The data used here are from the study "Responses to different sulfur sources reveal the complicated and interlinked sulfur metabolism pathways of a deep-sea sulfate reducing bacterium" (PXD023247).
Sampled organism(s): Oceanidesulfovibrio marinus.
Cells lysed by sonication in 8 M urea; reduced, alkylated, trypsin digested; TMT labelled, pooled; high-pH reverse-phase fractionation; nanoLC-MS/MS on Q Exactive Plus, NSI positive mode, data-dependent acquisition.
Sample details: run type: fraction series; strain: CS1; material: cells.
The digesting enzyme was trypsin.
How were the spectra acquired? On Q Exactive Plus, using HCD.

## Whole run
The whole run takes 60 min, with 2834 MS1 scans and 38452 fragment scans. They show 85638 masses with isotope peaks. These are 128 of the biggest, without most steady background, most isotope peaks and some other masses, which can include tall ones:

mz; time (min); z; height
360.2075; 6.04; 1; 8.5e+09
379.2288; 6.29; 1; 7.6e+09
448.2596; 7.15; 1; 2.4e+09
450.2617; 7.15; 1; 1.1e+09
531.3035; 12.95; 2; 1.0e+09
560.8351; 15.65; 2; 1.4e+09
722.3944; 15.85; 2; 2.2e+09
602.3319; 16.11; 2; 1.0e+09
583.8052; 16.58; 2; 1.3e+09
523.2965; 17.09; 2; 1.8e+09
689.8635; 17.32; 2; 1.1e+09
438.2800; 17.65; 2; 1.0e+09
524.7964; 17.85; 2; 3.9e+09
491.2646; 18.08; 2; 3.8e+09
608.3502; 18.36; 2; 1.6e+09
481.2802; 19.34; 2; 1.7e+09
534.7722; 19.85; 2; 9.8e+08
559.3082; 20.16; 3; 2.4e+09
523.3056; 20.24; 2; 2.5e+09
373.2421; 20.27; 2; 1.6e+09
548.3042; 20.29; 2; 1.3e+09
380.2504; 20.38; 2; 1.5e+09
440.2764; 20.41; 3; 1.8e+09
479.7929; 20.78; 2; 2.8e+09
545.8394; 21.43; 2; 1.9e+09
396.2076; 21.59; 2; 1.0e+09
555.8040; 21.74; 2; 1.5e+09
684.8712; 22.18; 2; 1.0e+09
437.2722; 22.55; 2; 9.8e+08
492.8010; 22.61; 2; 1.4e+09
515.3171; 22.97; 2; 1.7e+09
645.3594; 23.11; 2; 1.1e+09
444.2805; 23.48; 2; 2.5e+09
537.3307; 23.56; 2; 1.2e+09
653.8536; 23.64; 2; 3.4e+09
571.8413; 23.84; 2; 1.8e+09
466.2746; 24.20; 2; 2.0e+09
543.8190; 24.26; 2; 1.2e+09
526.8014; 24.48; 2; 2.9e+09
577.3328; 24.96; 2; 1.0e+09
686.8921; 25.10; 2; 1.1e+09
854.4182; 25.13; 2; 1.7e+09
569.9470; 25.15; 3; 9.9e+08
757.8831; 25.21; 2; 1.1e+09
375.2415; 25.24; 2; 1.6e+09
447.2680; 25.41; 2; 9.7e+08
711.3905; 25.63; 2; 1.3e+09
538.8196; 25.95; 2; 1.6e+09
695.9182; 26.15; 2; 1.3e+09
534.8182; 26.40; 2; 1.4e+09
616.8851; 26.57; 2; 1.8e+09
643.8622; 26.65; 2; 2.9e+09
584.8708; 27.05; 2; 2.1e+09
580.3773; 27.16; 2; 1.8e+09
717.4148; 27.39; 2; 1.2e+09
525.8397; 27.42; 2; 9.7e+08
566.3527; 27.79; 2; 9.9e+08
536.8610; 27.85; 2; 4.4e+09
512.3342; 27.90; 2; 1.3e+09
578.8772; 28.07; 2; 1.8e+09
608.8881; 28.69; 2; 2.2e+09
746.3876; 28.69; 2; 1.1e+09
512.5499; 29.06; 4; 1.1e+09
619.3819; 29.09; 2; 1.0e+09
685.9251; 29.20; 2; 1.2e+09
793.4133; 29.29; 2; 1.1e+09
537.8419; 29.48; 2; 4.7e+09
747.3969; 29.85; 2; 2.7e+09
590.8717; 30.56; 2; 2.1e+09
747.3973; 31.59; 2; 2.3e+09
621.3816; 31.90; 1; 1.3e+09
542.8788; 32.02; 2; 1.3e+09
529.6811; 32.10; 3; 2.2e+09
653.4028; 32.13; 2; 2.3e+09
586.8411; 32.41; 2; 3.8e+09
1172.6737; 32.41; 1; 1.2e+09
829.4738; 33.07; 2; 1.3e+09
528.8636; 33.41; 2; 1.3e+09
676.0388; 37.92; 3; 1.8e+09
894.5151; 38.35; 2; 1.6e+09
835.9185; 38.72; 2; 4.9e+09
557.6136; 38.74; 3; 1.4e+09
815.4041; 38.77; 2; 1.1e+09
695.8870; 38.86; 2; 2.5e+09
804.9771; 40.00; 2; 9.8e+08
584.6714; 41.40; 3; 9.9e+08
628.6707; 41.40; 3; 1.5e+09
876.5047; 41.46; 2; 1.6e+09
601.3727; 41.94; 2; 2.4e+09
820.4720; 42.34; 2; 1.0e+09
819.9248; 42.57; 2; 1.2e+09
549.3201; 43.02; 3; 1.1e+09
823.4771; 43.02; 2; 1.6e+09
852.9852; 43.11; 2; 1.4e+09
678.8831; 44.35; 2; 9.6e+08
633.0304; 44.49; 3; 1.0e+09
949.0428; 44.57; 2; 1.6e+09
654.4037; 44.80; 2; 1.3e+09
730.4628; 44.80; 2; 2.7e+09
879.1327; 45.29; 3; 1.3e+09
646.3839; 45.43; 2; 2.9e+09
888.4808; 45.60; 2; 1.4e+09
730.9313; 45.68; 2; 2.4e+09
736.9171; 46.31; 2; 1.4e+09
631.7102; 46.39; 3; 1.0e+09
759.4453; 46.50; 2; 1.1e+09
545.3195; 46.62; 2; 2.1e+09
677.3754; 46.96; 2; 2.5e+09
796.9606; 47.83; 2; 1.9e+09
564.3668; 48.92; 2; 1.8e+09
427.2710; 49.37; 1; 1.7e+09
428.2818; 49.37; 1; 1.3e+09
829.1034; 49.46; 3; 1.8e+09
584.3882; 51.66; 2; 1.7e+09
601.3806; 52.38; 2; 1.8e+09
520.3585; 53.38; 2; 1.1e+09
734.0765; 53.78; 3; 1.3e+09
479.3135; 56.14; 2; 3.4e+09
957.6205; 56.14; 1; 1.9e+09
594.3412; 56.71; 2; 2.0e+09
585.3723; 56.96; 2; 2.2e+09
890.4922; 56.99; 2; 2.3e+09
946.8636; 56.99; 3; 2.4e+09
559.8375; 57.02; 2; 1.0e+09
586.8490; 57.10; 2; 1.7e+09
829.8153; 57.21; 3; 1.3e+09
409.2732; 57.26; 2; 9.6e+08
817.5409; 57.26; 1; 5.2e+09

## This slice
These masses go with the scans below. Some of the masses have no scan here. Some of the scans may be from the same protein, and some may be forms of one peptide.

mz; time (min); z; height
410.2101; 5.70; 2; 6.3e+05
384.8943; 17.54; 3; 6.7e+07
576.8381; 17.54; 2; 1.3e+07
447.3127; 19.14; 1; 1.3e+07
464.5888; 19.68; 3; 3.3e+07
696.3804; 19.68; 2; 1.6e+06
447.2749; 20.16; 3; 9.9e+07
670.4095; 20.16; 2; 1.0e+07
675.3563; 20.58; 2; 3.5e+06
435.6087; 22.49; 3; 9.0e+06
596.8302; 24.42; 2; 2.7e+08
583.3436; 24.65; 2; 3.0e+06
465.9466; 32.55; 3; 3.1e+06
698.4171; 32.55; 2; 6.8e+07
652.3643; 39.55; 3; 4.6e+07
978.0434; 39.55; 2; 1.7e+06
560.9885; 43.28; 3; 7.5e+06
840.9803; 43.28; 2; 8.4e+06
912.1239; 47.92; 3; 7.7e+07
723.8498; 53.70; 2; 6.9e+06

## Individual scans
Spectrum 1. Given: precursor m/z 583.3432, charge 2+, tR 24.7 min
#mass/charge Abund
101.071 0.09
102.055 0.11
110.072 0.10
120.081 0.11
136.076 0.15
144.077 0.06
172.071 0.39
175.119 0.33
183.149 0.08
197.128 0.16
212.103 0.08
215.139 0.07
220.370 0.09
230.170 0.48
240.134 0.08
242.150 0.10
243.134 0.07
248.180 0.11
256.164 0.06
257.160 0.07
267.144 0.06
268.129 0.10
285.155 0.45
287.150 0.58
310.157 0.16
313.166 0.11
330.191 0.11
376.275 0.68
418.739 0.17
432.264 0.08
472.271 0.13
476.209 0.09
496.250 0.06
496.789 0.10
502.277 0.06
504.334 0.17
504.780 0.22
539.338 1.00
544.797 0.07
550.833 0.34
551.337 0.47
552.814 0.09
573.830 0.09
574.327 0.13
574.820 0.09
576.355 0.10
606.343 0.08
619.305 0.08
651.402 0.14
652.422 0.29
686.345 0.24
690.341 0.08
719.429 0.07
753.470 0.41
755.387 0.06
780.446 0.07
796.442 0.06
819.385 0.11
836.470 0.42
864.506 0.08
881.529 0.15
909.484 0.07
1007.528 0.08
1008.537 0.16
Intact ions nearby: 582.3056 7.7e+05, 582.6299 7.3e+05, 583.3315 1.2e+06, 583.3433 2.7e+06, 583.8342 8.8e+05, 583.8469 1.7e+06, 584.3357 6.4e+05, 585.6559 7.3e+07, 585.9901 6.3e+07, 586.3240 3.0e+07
Best candidate: NGLQTIYK(tmt) (99%)
Source protein: Protein phosphatase CheZ (DQK91_07090, A0A6P1ZK76)
Marked peaks: 376.275 y1, 539.338 y2, 652.422 y3, 753.470 y4, 881.529 y5, 172.071 b2, 285.155 b3, 864.506 y5-NH3, 432.264 y5-H2O 2+, 267.144 b3-H2O, 268.129 b3-NH3, 496.250 b5-H2O, 144.077 a2, 257.160 a3, 101.071 imm(Q), 136.076 imm(Y), 230.170 whole tag

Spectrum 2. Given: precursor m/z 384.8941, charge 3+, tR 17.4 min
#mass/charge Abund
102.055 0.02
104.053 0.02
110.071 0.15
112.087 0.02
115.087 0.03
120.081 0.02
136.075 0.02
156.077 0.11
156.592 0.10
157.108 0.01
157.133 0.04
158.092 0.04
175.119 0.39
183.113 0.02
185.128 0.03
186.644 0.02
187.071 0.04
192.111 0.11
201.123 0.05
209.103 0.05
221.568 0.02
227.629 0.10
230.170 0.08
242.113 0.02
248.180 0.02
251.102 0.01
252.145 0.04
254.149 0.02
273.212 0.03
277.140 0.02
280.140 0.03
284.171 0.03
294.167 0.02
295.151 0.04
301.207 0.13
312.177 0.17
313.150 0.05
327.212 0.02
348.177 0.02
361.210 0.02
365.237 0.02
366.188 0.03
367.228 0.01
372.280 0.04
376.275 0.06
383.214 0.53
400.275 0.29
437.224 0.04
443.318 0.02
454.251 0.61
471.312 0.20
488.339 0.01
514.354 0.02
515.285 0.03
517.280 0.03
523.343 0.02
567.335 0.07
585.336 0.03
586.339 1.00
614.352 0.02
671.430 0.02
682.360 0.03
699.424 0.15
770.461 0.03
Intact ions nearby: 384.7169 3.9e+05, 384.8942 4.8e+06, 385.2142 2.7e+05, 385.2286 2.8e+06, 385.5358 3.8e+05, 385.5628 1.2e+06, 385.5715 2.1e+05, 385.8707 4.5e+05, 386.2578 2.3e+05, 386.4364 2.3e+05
Best candidate: (tmt)-AVADLAAHR (99%)
Source protein: Malto-oligosyltrehalose trehalohydrolase (treZ, A0A6P1ZES5)
Marked peaks: 175.119 y1, 312.177 y2, 156.592 y2 2+, 383.214 y3, 192.111 y3 2+, 454.251 y4, 227.629 y4 2+, 567.335 y5, 284.171 y5 2+, 682.360 y6, 301.207 b1, 400.275 b2, 471.312 b3, 586.339 b4, 699.424 b5, 770.461 b6, 157.108 y1-H2O, 158.092 y1-NH3, 294.167 y2-H2O, 295.151 y2-NH3, 366.188 y3-NH3, 437.224 y4-NH3, 273.212 a1, 372.280 a2, 443.318 a3, 671.430 a5, 157.133 LA-CO internal, 185.128 LA internal, 187.071 AD internal, 209.103 AH internal, 280.140 AAH internal, 110.071 imm(H), 112.087 imm(R-NH3), 230.170 whole tag

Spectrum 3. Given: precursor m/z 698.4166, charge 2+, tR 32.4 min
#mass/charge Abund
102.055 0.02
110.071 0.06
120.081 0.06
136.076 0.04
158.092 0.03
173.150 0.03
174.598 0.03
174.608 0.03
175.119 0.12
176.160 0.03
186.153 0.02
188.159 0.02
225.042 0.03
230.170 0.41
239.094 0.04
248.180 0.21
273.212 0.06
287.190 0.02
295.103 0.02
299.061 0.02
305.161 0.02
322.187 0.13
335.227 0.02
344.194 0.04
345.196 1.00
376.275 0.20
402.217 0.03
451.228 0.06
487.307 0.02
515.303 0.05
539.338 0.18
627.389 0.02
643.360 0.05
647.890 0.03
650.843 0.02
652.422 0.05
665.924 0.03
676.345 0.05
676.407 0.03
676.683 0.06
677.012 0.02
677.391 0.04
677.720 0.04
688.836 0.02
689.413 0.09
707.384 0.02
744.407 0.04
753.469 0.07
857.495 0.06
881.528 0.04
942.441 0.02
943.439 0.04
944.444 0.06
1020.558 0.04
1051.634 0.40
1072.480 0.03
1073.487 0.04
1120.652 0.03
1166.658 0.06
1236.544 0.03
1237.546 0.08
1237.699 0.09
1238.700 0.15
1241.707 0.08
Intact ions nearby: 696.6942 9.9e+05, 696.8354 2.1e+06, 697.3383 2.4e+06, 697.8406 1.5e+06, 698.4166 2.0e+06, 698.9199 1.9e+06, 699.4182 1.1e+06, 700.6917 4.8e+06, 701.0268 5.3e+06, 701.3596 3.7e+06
Compared with scan 1, the neutral mass is about 230.15 Da heavier. Recurring here: that scan's y1, y2, y3, y4 and y5. Shifted by that mass: that scan's b2 to 402.217, b3 to 515.303.
Best candidate: (tmt)-N(deam)GLQTIYK(tmt) (99%)
Source protein: Protein phosphatase CheZ (DQK91_07090, A0A6P1ZK76)
Marked peaks: 376.275 y1, 539.338 y2, 652.422 y3, 753.469 y4, 881.528 y5, 1051.634 y7, 345.196 b1, 402.217 b2, 515.303 b3, 643.360 b4, 744.407 b5, 857.495 b6, 1020.558 b7, 487.307 a3, 689.413 p-H2O 2+, 136.076 imm(Y), 230.170 whole tag

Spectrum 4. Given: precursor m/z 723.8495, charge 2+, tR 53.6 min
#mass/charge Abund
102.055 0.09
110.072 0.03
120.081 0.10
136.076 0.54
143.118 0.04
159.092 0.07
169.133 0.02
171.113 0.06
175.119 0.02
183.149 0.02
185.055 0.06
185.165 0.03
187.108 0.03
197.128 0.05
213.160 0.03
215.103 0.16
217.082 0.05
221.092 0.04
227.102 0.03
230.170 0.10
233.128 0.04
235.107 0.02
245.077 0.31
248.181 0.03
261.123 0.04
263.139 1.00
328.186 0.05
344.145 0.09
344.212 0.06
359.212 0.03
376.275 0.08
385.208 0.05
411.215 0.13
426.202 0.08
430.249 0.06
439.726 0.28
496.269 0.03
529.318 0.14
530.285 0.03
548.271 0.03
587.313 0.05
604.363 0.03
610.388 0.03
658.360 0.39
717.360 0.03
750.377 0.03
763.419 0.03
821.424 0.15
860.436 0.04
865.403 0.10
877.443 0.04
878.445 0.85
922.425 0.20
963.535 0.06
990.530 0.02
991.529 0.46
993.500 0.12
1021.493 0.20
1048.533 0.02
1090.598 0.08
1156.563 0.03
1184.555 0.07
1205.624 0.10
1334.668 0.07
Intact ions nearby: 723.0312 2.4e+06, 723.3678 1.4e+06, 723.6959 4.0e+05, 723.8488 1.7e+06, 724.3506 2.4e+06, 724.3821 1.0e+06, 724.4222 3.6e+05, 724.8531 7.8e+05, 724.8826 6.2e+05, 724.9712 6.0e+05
Best candidate: (tmt)-NWGYDGVYPF (99%)
Source protein: Malto-oligosyltrehalose trehalohydrolase (treZ, A0A6P1ZES5)
Marked peaks: 263.139 y2, 426.202 y3, 344.212 b1, 587.313 b3, 750.377 b4, 865.403 b5, 922.425 b6, 1021.493 b7, 1184.555 b8, 993.500 a7, 1156.563 a8, 120.081 imm(F), 136.076 imm(Y), 159.092 imm(W), 230.170 whole tag

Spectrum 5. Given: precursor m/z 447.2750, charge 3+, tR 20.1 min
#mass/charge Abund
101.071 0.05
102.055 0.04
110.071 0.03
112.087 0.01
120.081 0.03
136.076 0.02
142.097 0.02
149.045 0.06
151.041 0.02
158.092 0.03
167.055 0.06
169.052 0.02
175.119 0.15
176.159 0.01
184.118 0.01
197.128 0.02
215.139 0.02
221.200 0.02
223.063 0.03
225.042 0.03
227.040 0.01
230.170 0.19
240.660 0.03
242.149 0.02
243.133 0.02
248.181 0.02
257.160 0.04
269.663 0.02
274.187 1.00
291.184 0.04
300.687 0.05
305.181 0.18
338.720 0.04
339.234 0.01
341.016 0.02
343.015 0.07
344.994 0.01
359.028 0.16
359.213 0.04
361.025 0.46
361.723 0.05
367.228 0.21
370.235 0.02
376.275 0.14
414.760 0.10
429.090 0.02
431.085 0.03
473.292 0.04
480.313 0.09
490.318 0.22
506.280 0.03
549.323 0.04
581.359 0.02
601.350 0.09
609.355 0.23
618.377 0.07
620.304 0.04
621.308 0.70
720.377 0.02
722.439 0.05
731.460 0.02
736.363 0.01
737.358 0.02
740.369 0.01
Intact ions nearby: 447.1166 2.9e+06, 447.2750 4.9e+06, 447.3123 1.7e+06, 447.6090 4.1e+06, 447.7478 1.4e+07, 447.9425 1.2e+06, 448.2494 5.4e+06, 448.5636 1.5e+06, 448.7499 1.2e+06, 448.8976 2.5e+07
Best candidate: (tmt)-HLELQNK(tmt) (99%)
Source protein: Protein phosphatase CheZ (DQK91_07090, A0A6P1ZK76)
Marked peaks: 376.275 y1, 490.318 y2, 618.377 y3, 731.460 y4, 367.228 b1, 184.118 b1 2+, 480.313 b2, 240.660 b2 2+, 609.355 b3, 305.181 b3 2+, 722.439 b4, 361.723 b4 2+, 473.292 y2-NH3, 601.350 y3-NH3, 339.234 a1, 581.359 a3, 101.071 imm(Q), 102.055 imm(E), 110.071 imm(H), 230.170 whole tag

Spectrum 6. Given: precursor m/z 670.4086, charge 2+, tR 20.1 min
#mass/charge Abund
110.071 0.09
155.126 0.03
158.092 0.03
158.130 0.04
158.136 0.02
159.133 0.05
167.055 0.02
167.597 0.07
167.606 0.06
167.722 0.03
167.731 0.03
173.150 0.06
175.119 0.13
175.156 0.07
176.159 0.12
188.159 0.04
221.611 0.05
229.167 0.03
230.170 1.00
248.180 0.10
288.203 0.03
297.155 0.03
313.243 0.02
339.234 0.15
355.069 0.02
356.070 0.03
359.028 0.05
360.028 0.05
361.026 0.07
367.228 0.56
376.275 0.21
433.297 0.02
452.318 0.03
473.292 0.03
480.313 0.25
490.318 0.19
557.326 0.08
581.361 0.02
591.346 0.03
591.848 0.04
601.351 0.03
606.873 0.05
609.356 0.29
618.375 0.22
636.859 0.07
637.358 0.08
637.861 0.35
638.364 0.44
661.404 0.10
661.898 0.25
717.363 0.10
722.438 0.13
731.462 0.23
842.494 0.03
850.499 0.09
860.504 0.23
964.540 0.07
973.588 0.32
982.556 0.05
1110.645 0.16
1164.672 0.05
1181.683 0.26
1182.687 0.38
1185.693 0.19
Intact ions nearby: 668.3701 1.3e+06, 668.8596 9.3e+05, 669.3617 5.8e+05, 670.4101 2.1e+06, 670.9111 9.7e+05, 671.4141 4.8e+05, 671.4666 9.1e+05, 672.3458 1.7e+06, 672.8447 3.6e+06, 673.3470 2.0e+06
The same neutral mass as scan 5, at another charge and at about the same time. The peaks in common include that scan's b1, b2, b3, b4, y1, y2, y3 and y4.
Best candidate: (tmt)-HLELQNK(tmt) (99%)
Source protein: Protein phosphatase CheZ (DQK91_07090, A0A6P1ZK76)
Marked peaks: 376.275 y1, 490.318 y2, 618.375 y3, 731.462 y4, 860.504 y5, 973.588 y6, 367.228 b1, 480.313 b2, 609.356 b3, 722.438 b4, 850.499 b5, 964.540 b6, 473.292 y2-NH3, 601.351 y3-NH3, 842.494 y5-H2O, 591.346 b3-H2O, 339.234 a1, 452.318 a2, 581.361 a3, 661.404 p-H2O 2+, 661.898 p-NH3 2+, 110.071 imm(H), 230.170 whole tag

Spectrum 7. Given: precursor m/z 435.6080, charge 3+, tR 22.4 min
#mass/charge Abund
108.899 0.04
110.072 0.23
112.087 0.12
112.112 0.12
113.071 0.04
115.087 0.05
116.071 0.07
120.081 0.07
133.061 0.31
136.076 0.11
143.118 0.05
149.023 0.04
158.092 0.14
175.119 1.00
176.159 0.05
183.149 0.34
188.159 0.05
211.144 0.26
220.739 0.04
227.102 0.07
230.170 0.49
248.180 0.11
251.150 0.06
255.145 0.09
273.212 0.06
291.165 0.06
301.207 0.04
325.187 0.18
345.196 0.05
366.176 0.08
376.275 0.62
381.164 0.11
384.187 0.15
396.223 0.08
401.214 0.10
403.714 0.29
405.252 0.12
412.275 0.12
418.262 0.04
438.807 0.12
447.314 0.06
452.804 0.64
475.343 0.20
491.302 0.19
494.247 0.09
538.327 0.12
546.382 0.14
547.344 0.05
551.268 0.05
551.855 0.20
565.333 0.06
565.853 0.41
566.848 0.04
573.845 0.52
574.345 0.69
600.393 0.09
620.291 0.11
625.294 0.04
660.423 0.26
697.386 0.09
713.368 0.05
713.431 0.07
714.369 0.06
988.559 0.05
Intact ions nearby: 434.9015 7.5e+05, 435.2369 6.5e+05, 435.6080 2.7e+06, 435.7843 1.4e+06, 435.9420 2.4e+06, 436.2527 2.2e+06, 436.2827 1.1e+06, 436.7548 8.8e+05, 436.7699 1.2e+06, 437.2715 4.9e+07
Best candidate: not identified

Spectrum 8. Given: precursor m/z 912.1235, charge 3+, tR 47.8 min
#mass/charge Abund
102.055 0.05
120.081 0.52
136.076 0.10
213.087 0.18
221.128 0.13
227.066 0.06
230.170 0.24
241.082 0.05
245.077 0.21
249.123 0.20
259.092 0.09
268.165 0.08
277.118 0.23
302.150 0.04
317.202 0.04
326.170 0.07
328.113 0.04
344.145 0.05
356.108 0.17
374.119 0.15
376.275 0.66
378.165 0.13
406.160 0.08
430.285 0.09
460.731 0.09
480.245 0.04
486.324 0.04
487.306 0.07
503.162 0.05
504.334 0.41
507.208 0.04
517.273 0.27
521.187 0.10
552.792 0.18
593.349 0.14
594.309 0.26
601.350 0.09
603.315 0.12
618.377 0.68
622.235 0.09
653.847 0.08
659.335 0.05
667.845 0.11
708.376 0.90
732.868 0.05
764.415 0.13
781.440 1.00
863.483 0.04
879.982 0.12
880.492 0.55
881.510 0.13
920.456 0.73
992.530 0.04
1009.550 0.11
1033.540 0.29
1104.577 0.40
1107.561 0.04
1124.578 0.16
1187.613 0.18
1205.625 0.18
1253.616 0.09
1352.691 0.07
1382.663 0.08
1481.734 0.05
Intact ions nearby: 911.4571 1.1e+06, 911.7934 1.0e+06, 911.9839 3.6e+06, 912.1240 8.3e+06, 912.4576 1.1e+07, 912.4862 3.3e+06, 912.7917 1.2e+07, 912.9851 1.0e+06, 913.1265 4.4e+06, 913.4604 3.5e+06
Best candidate: no confident match

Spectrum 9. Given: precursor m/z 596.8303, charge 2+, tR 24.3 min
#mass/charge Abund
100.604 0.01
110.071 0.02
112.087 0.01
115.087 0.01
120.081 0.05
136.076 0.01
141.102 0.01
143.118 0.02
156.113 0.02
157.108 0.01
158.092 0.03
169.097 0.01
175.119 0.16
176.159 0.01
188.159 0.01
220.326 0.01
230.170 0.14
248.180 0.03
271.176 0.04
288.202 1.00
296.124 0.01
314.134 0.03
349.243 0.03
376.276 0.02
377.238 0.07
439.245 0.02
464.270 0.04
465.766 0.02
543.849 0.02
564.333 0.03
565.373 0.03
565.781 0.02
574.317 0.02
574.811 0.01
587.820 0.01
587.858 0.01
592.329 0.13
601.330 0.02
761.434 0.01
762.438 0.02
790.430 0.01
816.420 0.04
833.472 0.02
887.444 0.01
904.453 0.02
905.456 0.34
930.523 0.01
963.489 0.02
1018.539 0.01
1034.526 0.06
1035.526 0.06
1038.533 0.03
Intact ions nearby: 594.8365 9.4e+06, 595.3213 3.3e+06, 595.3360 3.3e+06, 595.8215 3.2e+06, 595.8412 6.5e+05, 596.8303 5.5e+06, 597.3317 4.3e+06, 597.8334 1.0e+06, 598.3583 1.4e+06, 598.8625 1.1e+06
Best candidate: (tmt)-FSQPTDLR (99%)
Source protein: Hydrogenase iron-sulfur subunit (DQK91_21725, A0A6P1ZBX7)
Marked peaks: 175.119 y1, 288.202 y2, 601.330 y5, 816.420 y7, 377.238 b1, 464.270 b2, 592.329 b3, 790.430 b5, 905.456 b6, 1018.539 b7, 157.108 y1-H2O, 158.092 y1-NH3, 271.176 y2-NH3, 574.317 b3-H2O, 887.444 b6-H2O, 349.243 a1, 564.333 a3, 762.438 a5, 587.820 p-H2O 2+, 296.124 PTD-H2O internal, 314.134 PTD internal, 112.087 imm(R-NH3), 120.081 imm(F), 230.170 whole tag

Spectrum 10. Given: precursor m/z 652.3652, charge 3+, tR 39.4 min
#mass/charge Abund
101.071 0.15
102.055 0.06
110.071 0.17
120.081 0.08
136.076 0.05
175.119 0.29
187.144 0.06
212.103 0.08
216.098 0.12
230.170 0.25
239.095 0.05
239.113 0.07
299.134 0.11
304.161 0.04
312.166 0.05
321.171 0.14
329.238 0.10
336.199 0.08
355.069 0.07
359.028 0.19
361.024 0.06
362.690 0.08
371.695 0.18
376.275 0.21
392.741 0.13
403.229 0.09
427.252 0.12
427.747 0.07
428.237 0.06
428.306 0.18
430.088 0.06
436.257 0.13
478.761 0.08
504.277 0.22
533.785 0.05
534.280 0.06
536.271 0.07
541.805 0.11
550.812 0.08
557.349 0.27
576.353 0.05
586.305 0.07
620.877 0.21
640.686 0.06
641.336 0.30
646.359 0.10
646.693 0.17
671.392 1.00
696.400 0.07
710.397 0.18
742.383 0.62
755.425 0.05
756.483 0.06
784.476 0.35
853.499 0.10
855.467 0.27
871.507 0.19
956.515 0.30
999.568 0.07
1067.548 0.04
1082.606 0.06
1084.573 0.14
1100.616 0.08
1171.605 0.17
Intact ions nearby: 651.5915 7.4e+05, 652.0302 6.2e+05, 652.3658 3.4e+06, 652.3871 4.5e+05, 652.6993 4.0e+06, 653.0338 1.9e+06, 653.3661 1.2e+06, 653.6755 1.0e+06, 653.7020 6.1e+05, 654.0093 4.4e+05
Best candidate: (tmt)-VVENISQTITHTVER (99%)
Source protein: Protein phosphatase CheZ (DQK91_07090, A0A6P1ZK76)
Marked peaks: 175.119 y1, 304.161 y2, 403.229 y3, 504.277 y4, 641.336 y5, 321.171 y5 2+, 742.383 y6, 371.695 y6 2+, 855.467 y7, 428.237 y7 2+, 956.515 y8, 478.761 y8 2+, 1084.573 y9, 1171.605 y10, 586.305 y10 2+, 329.238 b1, 428.306 b2, 557.349 b3, 671.392 b4, 784.476 b5, 871.507 b6, 999.568 b7, 1100.616 b8, 312.166 y5-H2O 2+, 362.690 y6-H2O 2+, 1067.548 y9-NH3, 533.785 y9-H2O 2+, 534.280 y9-NH3 2+, 853.499 b6-H2O, 1082.606 b8-H2O, 756.483 a5, 646.359 p-H2O 3+, 646.693 p-NH3 3+, 216.098 SQ internal, 239.113 TH internal, 101.071 imm(Q), 102.055 imm(E), 110.071 imm(H), 230.170 whole tag

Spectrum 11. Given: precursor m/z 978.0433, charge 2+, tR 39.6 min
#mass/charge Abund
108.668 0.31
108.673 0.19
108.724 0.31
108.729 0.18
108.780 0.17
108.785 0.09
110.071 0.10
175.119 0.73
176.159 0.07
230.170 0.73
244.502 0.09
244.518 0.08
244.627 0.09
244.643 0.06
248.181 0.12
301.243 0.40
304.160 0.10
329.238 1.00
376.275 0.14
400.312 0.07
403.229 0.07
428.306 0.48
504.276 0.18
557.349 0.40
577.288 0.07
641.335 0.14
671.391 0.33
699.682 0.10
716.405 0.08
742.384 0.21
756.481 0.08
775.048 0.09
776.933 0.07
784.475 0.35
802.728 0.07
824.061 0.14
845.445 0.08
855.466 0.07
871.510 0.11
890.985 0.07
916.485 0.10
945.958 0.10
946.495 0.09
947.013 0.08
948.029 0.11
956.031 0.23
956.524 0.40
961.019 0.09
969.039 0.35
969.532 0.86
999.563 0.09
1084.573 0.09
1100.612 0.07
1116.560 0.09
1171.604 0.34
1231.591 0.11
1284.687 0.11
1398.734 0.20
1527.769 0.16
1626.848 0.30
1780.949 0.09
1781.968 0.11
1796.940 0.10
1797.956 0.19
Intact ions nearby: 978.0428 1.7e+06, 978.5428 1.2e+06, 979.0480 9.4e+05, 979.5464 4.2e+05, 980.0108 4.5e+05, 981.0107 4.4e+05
The same neutral mass as scan 10, in a different charge state and at about the same time. The peaks in common include that scan's y2, y3, y4, y5, y6, y7, y9 and y10.
Best candidate: (tmt)-VVENISQTITHTVER (99%)
Source protein: Protein phosphatase CheZ (DQK91_07090, A0A6P1ZK76)
Marked peaks: 175.119 y1, 304.160 y2, 403.229 y3, 504.276 y4, 641.335 y5, 742.384 y6, 855.466 y7, 1084.573 y9, 1171.604 y10, 1284.687 y11, 1398.734 y12, 1527.769 y13, 1626.848 y14, 329.238 b1, 428.306 b2, 557.349 b3, 671.391 b4, 784.475 b5, 871.510 b6, 999.563 b7, 1100.612 b8, 776.933 b12 2+, 1780.949 b14, 890.985 b14 2+, 301.243 a1, 400.312 a2, 756.481 a5, 969.039 p-H2O 2+, 969.532 p-NH3 2+, 110.071 imm(H), 230.170 whole tag, 1781.968 b14 isotope

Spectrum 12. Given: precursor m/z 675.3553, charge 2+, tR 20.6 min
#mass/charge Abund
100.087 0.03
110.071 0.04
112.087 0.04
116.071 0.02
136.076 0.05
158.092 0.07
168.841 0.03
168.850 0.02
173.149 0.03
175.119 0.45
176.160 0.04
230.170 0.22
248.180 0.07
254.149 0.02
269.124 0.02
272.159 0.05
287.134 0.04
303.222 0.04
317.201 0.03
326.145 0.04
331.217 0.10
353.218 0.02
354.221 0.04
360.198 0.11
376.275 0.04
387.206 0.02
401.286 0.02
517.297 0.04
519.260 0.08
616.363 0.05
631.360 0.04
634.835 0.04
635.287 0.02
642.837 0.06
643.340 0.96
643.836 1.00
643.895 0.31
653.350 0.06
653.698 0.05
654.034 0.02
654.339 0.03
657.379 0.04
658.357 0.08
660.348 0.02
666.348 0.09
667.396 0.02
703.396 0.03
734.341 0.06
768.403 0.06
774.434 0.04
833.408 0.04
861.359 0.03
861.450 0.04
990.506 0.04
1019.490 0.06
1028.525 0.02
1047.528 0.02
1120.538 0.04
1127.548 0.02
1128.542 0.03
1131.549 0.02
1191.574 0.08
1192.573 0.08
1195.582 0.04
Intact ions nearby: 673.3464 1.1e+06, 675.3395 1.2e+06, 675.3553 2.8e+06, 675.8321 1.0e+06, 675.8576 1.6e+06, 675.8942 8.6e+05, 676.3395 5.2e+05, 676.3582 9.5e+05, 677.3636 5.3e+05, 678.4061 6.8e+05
Best candidate: (tmt)-TWVSASEGQR (99%)
Source protein: Hydrogenase iron-sulfur subunit (DQK91_21725, A0A6P1ZBX7)
Marked peaks: 175.119 y1, 360.198 y3, 734.341 y7, 833.408 y8, 1019.490 y9, 331.217 b1, 517.297 b2, 616.363 b3, 703.396 b4, 774.434 b5, 990.506 b7, 1047.528 b8, 158.092 y1-NH3, 303.222 a1, 666.348 p-H2O 2+, 112.087 imm(R-NH3), 230.170 whole tag

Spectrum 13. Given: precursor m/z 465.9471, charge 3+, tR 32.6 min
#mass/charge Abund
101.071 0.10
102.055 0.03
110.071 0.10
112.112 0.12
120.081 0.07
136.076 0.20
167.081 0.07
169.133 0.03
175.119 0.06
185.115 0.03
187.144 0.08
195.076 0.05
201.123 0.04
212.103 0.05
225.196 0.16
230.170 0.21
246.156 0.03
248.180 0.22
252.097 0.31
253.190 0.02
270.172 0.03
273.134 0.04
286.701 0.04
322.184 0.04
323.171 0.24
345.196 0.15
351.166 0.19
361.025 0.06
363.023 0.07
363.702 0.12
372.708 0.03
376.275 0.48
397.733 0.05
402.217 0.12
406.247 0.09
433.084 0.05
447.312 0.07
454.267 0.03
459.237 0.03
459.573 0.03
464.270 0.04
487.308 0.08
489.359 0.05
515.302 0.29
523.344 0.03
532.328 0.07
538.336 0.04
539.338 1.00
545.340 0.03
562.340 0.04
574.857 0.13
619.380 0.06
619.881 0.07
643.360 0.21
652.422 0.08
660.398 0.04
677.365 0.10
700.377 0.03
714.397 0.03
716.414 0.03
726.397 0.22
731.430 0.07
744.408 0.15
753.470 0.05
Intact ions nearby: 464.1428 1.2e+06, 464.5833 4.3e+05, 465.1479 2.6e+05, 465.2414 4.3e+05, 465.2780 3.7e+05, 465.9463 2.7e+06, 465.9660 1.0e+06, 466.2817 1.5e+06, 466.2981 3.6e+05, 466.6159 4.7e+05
Same neutral mass as scan 3, at another charge and at about the same time. Shared peaks include that scan's b2, b3, b4, b5, y1, y2, y3 and y4.
Best candidate: (tmt)-N(deam)GLQTIYK(tmt) (99%)
Source protein: Protein phosphatase CheZ (DQK91_07090, A0A6P1ZK76)
Marked peaks: 376.275 y1, 539.338 y2, 270.172 y2 2+, 652.422 y3, 753.470 y4, 345.196 b1, 402.217 b2, 515.302 b3, 643.360 b4, 744.408 b5, 726.397 b5-H2O, 487.308 a3, 716.414 a5, 101.071 imm(Q), 136.076 imm(Y), 230.170 whole tag

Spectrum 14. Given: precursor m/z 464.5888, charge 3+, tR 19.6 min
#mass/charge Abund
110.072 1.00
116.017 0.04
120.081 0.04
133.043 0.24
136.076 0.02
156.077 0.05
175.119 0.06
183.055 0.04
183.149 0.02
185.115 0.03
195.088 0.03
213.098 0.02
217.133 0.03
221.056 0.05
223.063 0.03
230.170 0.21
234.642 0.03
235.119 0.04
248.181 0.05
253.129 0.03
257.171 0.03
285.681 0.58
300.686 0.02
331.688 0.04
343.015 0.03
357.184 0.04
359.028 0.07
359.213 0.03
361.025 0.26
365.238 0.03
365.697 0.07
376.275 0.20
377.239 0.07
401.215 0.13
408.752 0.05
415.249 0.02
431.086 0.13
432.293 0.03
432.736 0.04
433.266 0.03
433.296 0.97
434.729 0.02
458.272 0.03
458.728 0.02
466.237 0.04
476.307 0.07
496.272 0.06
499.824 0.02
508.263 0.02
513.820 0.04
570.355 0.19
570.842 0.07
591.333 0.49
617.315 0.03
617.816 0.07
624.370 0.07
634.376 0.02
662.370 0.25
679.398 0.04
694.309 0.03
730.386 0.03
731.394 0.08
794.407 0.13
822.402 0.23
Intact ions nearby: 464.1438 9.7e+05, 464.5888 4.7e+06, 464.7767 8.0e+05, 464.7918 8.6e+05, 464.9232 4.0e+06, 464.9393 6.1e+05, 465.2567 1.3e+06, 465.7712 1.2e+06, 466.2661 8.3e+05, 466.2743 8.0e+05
Best candidate: (tmt)-FVDAC(cam)HGK(tmt) (99%)
Source protein: Malto-oligosyltrehalose trehalohydrolase (treZ, A0A6P1ZES5)
Marked peaks: 376.275 y1, 433.296 y2, 570.355 y3, 285.681 y3 2+, 730.386 y4, 365.697 y4 2+, 401.215 y5 2+, 458.728 y6 2+, 508.263 y7 2+, 377.239 b1, 476.307 b2, 591.333 b3, 662.370 b4, 822.402 b5, 357.184 y4-NH3 2+, 634.376 a4, 794.407 a5, 195.088 HG internal, 110.072 imm(H), 120.081 imm(F), 133.043 imm(C(cam)), 230.170 whole tag

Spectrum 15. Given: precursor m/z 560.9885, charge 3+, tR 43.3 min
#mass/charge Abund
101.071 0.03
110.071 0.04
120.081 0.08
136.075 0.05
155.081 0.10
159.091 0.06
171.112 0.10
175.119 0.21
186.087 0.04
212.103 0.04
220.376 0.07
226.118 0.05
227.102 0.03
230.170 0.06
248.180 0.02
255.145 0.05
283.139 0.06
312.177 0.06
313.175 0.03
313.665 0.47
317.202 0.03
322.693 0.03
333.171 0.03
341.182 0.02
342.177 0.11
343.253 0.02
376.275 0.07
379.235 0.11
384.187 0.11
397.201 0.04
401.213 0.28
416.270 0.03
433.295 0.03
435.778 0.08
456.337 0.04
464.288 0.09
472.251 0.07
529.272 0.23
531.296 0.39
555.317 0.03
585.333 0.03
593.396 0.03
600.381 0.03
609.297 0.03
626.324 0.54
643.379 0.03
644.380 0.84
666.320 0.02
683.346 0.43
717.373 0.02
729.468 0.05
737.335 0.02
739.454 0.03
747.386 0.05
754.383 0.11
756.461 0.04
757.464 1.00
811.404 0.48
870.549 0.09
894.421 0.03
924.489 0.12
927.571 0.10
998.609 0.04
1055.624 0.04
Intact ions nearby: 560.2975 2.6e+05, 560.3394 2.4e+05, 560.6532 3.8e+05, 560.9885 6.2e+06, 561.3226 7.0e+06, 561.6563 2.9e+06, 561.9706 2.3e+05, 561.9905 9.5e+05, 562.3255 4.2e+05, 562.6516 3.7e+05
Best candidate: (tmt)-SVDLLLGAGPGAPER (99%)
Source protein: Malto-oligosyltrehalose trehalohydrolase (treZ, A0A6P1ZES5)
Marked peaks: 175.119 y1, 401.213 y3, 472.251 y4, 529.272 y5, 626.324 y6, 313.665 y6 2+, 683.346 y7, 342.177 y7 2+, 754.383 y8, 811.404 y9, 924.489 y10, 317.202 b1, 416.270 b2, 531.296 b3, 644.380 b4, 757.464 b5, 870.549 b6, 927.571 b7, 998.609 b8, 1055.624 b9, 384.187 y3-NH3, 609.297 y6-NH3, 666.320 y7-NH3, 333.171 y7-H2O 2+, 397.201 y9-H2O 2+, 739.454 b5-H2O, 729.468 a5, 155.081 GP internal, 171.112 LG internal, 186.087 GAG internal, 212.103 GPG internal, 226.118 AGP internal, 227.102 PE internal, 283.139 GAGP internal, 230.170 whole tag

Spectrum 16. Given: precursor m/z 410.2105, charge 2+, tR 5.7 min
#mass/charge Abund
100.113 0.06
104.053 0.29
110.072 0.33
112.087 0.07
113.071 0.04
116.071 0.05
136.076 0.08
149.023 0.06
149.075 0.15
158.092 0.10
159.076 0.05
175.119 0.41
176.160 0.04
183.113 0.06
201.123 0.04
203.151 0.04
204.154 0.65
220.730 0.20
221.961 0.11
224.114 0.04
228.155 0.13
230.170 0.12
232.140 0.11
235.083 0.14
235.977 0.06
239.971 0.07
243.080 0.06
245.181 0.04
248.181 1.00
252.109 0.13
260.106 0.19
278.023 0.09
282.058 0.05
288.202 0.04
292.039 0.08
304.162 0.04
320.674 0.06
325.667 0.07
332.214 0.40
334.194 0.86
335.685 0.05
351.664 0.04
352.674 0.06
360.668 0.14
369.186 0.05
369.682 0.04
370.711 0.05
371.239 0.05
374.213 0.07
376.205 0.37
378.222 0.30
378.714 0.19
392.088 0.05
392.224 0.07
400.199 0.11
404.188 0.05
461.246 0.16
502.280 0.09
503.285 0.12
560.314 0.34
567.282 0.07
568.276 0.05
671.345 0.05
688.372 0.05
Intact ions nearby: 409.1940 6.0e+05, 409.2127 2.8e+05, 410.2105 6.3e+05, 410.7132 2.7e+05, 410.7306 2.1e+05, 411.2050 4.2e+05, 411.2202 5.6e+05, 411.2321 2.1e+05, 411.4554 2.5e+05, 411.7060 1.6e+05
Best candidate: no confident match

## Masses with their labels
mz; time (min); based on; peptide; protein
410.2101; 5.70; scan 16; unknown; -
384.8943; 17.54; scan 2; (tmt)-AVADLAAHR; treZ
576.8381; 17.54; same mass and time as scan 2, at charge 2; (tmt)-AVADLAAHR; treZ
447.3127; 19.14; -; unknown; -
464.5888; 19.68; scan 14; (tmt)-FVDAC(cam)HGK(tmt); treZ
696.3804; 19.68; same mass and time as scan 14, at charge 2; (tmt)-FVDAC(cam)HGK(tmt); treZ
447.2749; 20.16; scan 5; (tmt)-HLELQNK(tmt); Protein phosphatase CheZ (A0A6P1ZK76)
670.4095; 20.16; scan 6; (tmt)-HLELQNK(tmt); Protein phosphatase CheZ (A0A6P1ZK76)
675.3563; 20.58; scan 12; (tmt)-TWVSASEGQR; Hydrogenase iron-sulfur subunit (A0A6P1ZBX7)
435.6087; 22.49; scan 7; unknown; -
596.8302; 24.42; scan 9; (tmt)-FSQPTDLR; Hydrogenase iron-sulfur subunit (A0A6P1ZBX7)
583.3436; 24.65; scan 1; NGLQTIYK(tmt); Protein phosphatase CheZ (A0A6P1ZK76)
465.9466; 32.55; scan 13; (tmt)-N(deam)GLQTIYK(tmt); Protein phosphatase CheZ (A0A6P1ZK76)
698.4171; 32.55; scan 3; (tmt)-N(deam)GLQTIYK(tmt); Protein phosphatase CheZ (A0A6P1ZK76)
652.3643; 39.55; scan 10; (tmt)-VVENISQTITHTVER; Protein phosphatase CheZ (A0A6P1ZK76)
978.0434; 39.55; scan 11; (tmt)-VVENISQTITHTVER; Protein phosphatase CheZ (A0A6P1ZK76)
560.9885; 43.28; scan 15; (tmt)-SVDLLLGAGPGAPER; treZ
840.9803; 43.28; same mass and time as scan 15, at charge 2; (tmt)-SVDLLLGAGPGAPER; treZ
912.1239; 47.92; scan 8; unknown; -
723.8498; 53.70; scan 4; (tmt)-NWGYDGVYPF; treZ

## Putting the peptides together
- Scans 1, 3, 5, 6, 10, 11 and 13: 3 peptides of Protein phosphatase CheZ (DQK91_07090, A0A6P1ZK76). These scans cover residues 19-33, 58-65 and 115-121 of its 242 residues.
- Scans 2, 4, 14 and 15: 4 peptides of Malto-oligosyltrehalose trehalohydrolase (treZ, A0A6P1ZES5). These scans cover residues 24-38, 163-172, 187-194 and 286-294 of its 604 residues.
- Scans 9 and 12: 2 peptides of Hydrogenase iron-sulfur subunit (DQK91_21725, A0A6P1ZBX7). These scans cover residues 32-39 and 108-117 of its 171 residues.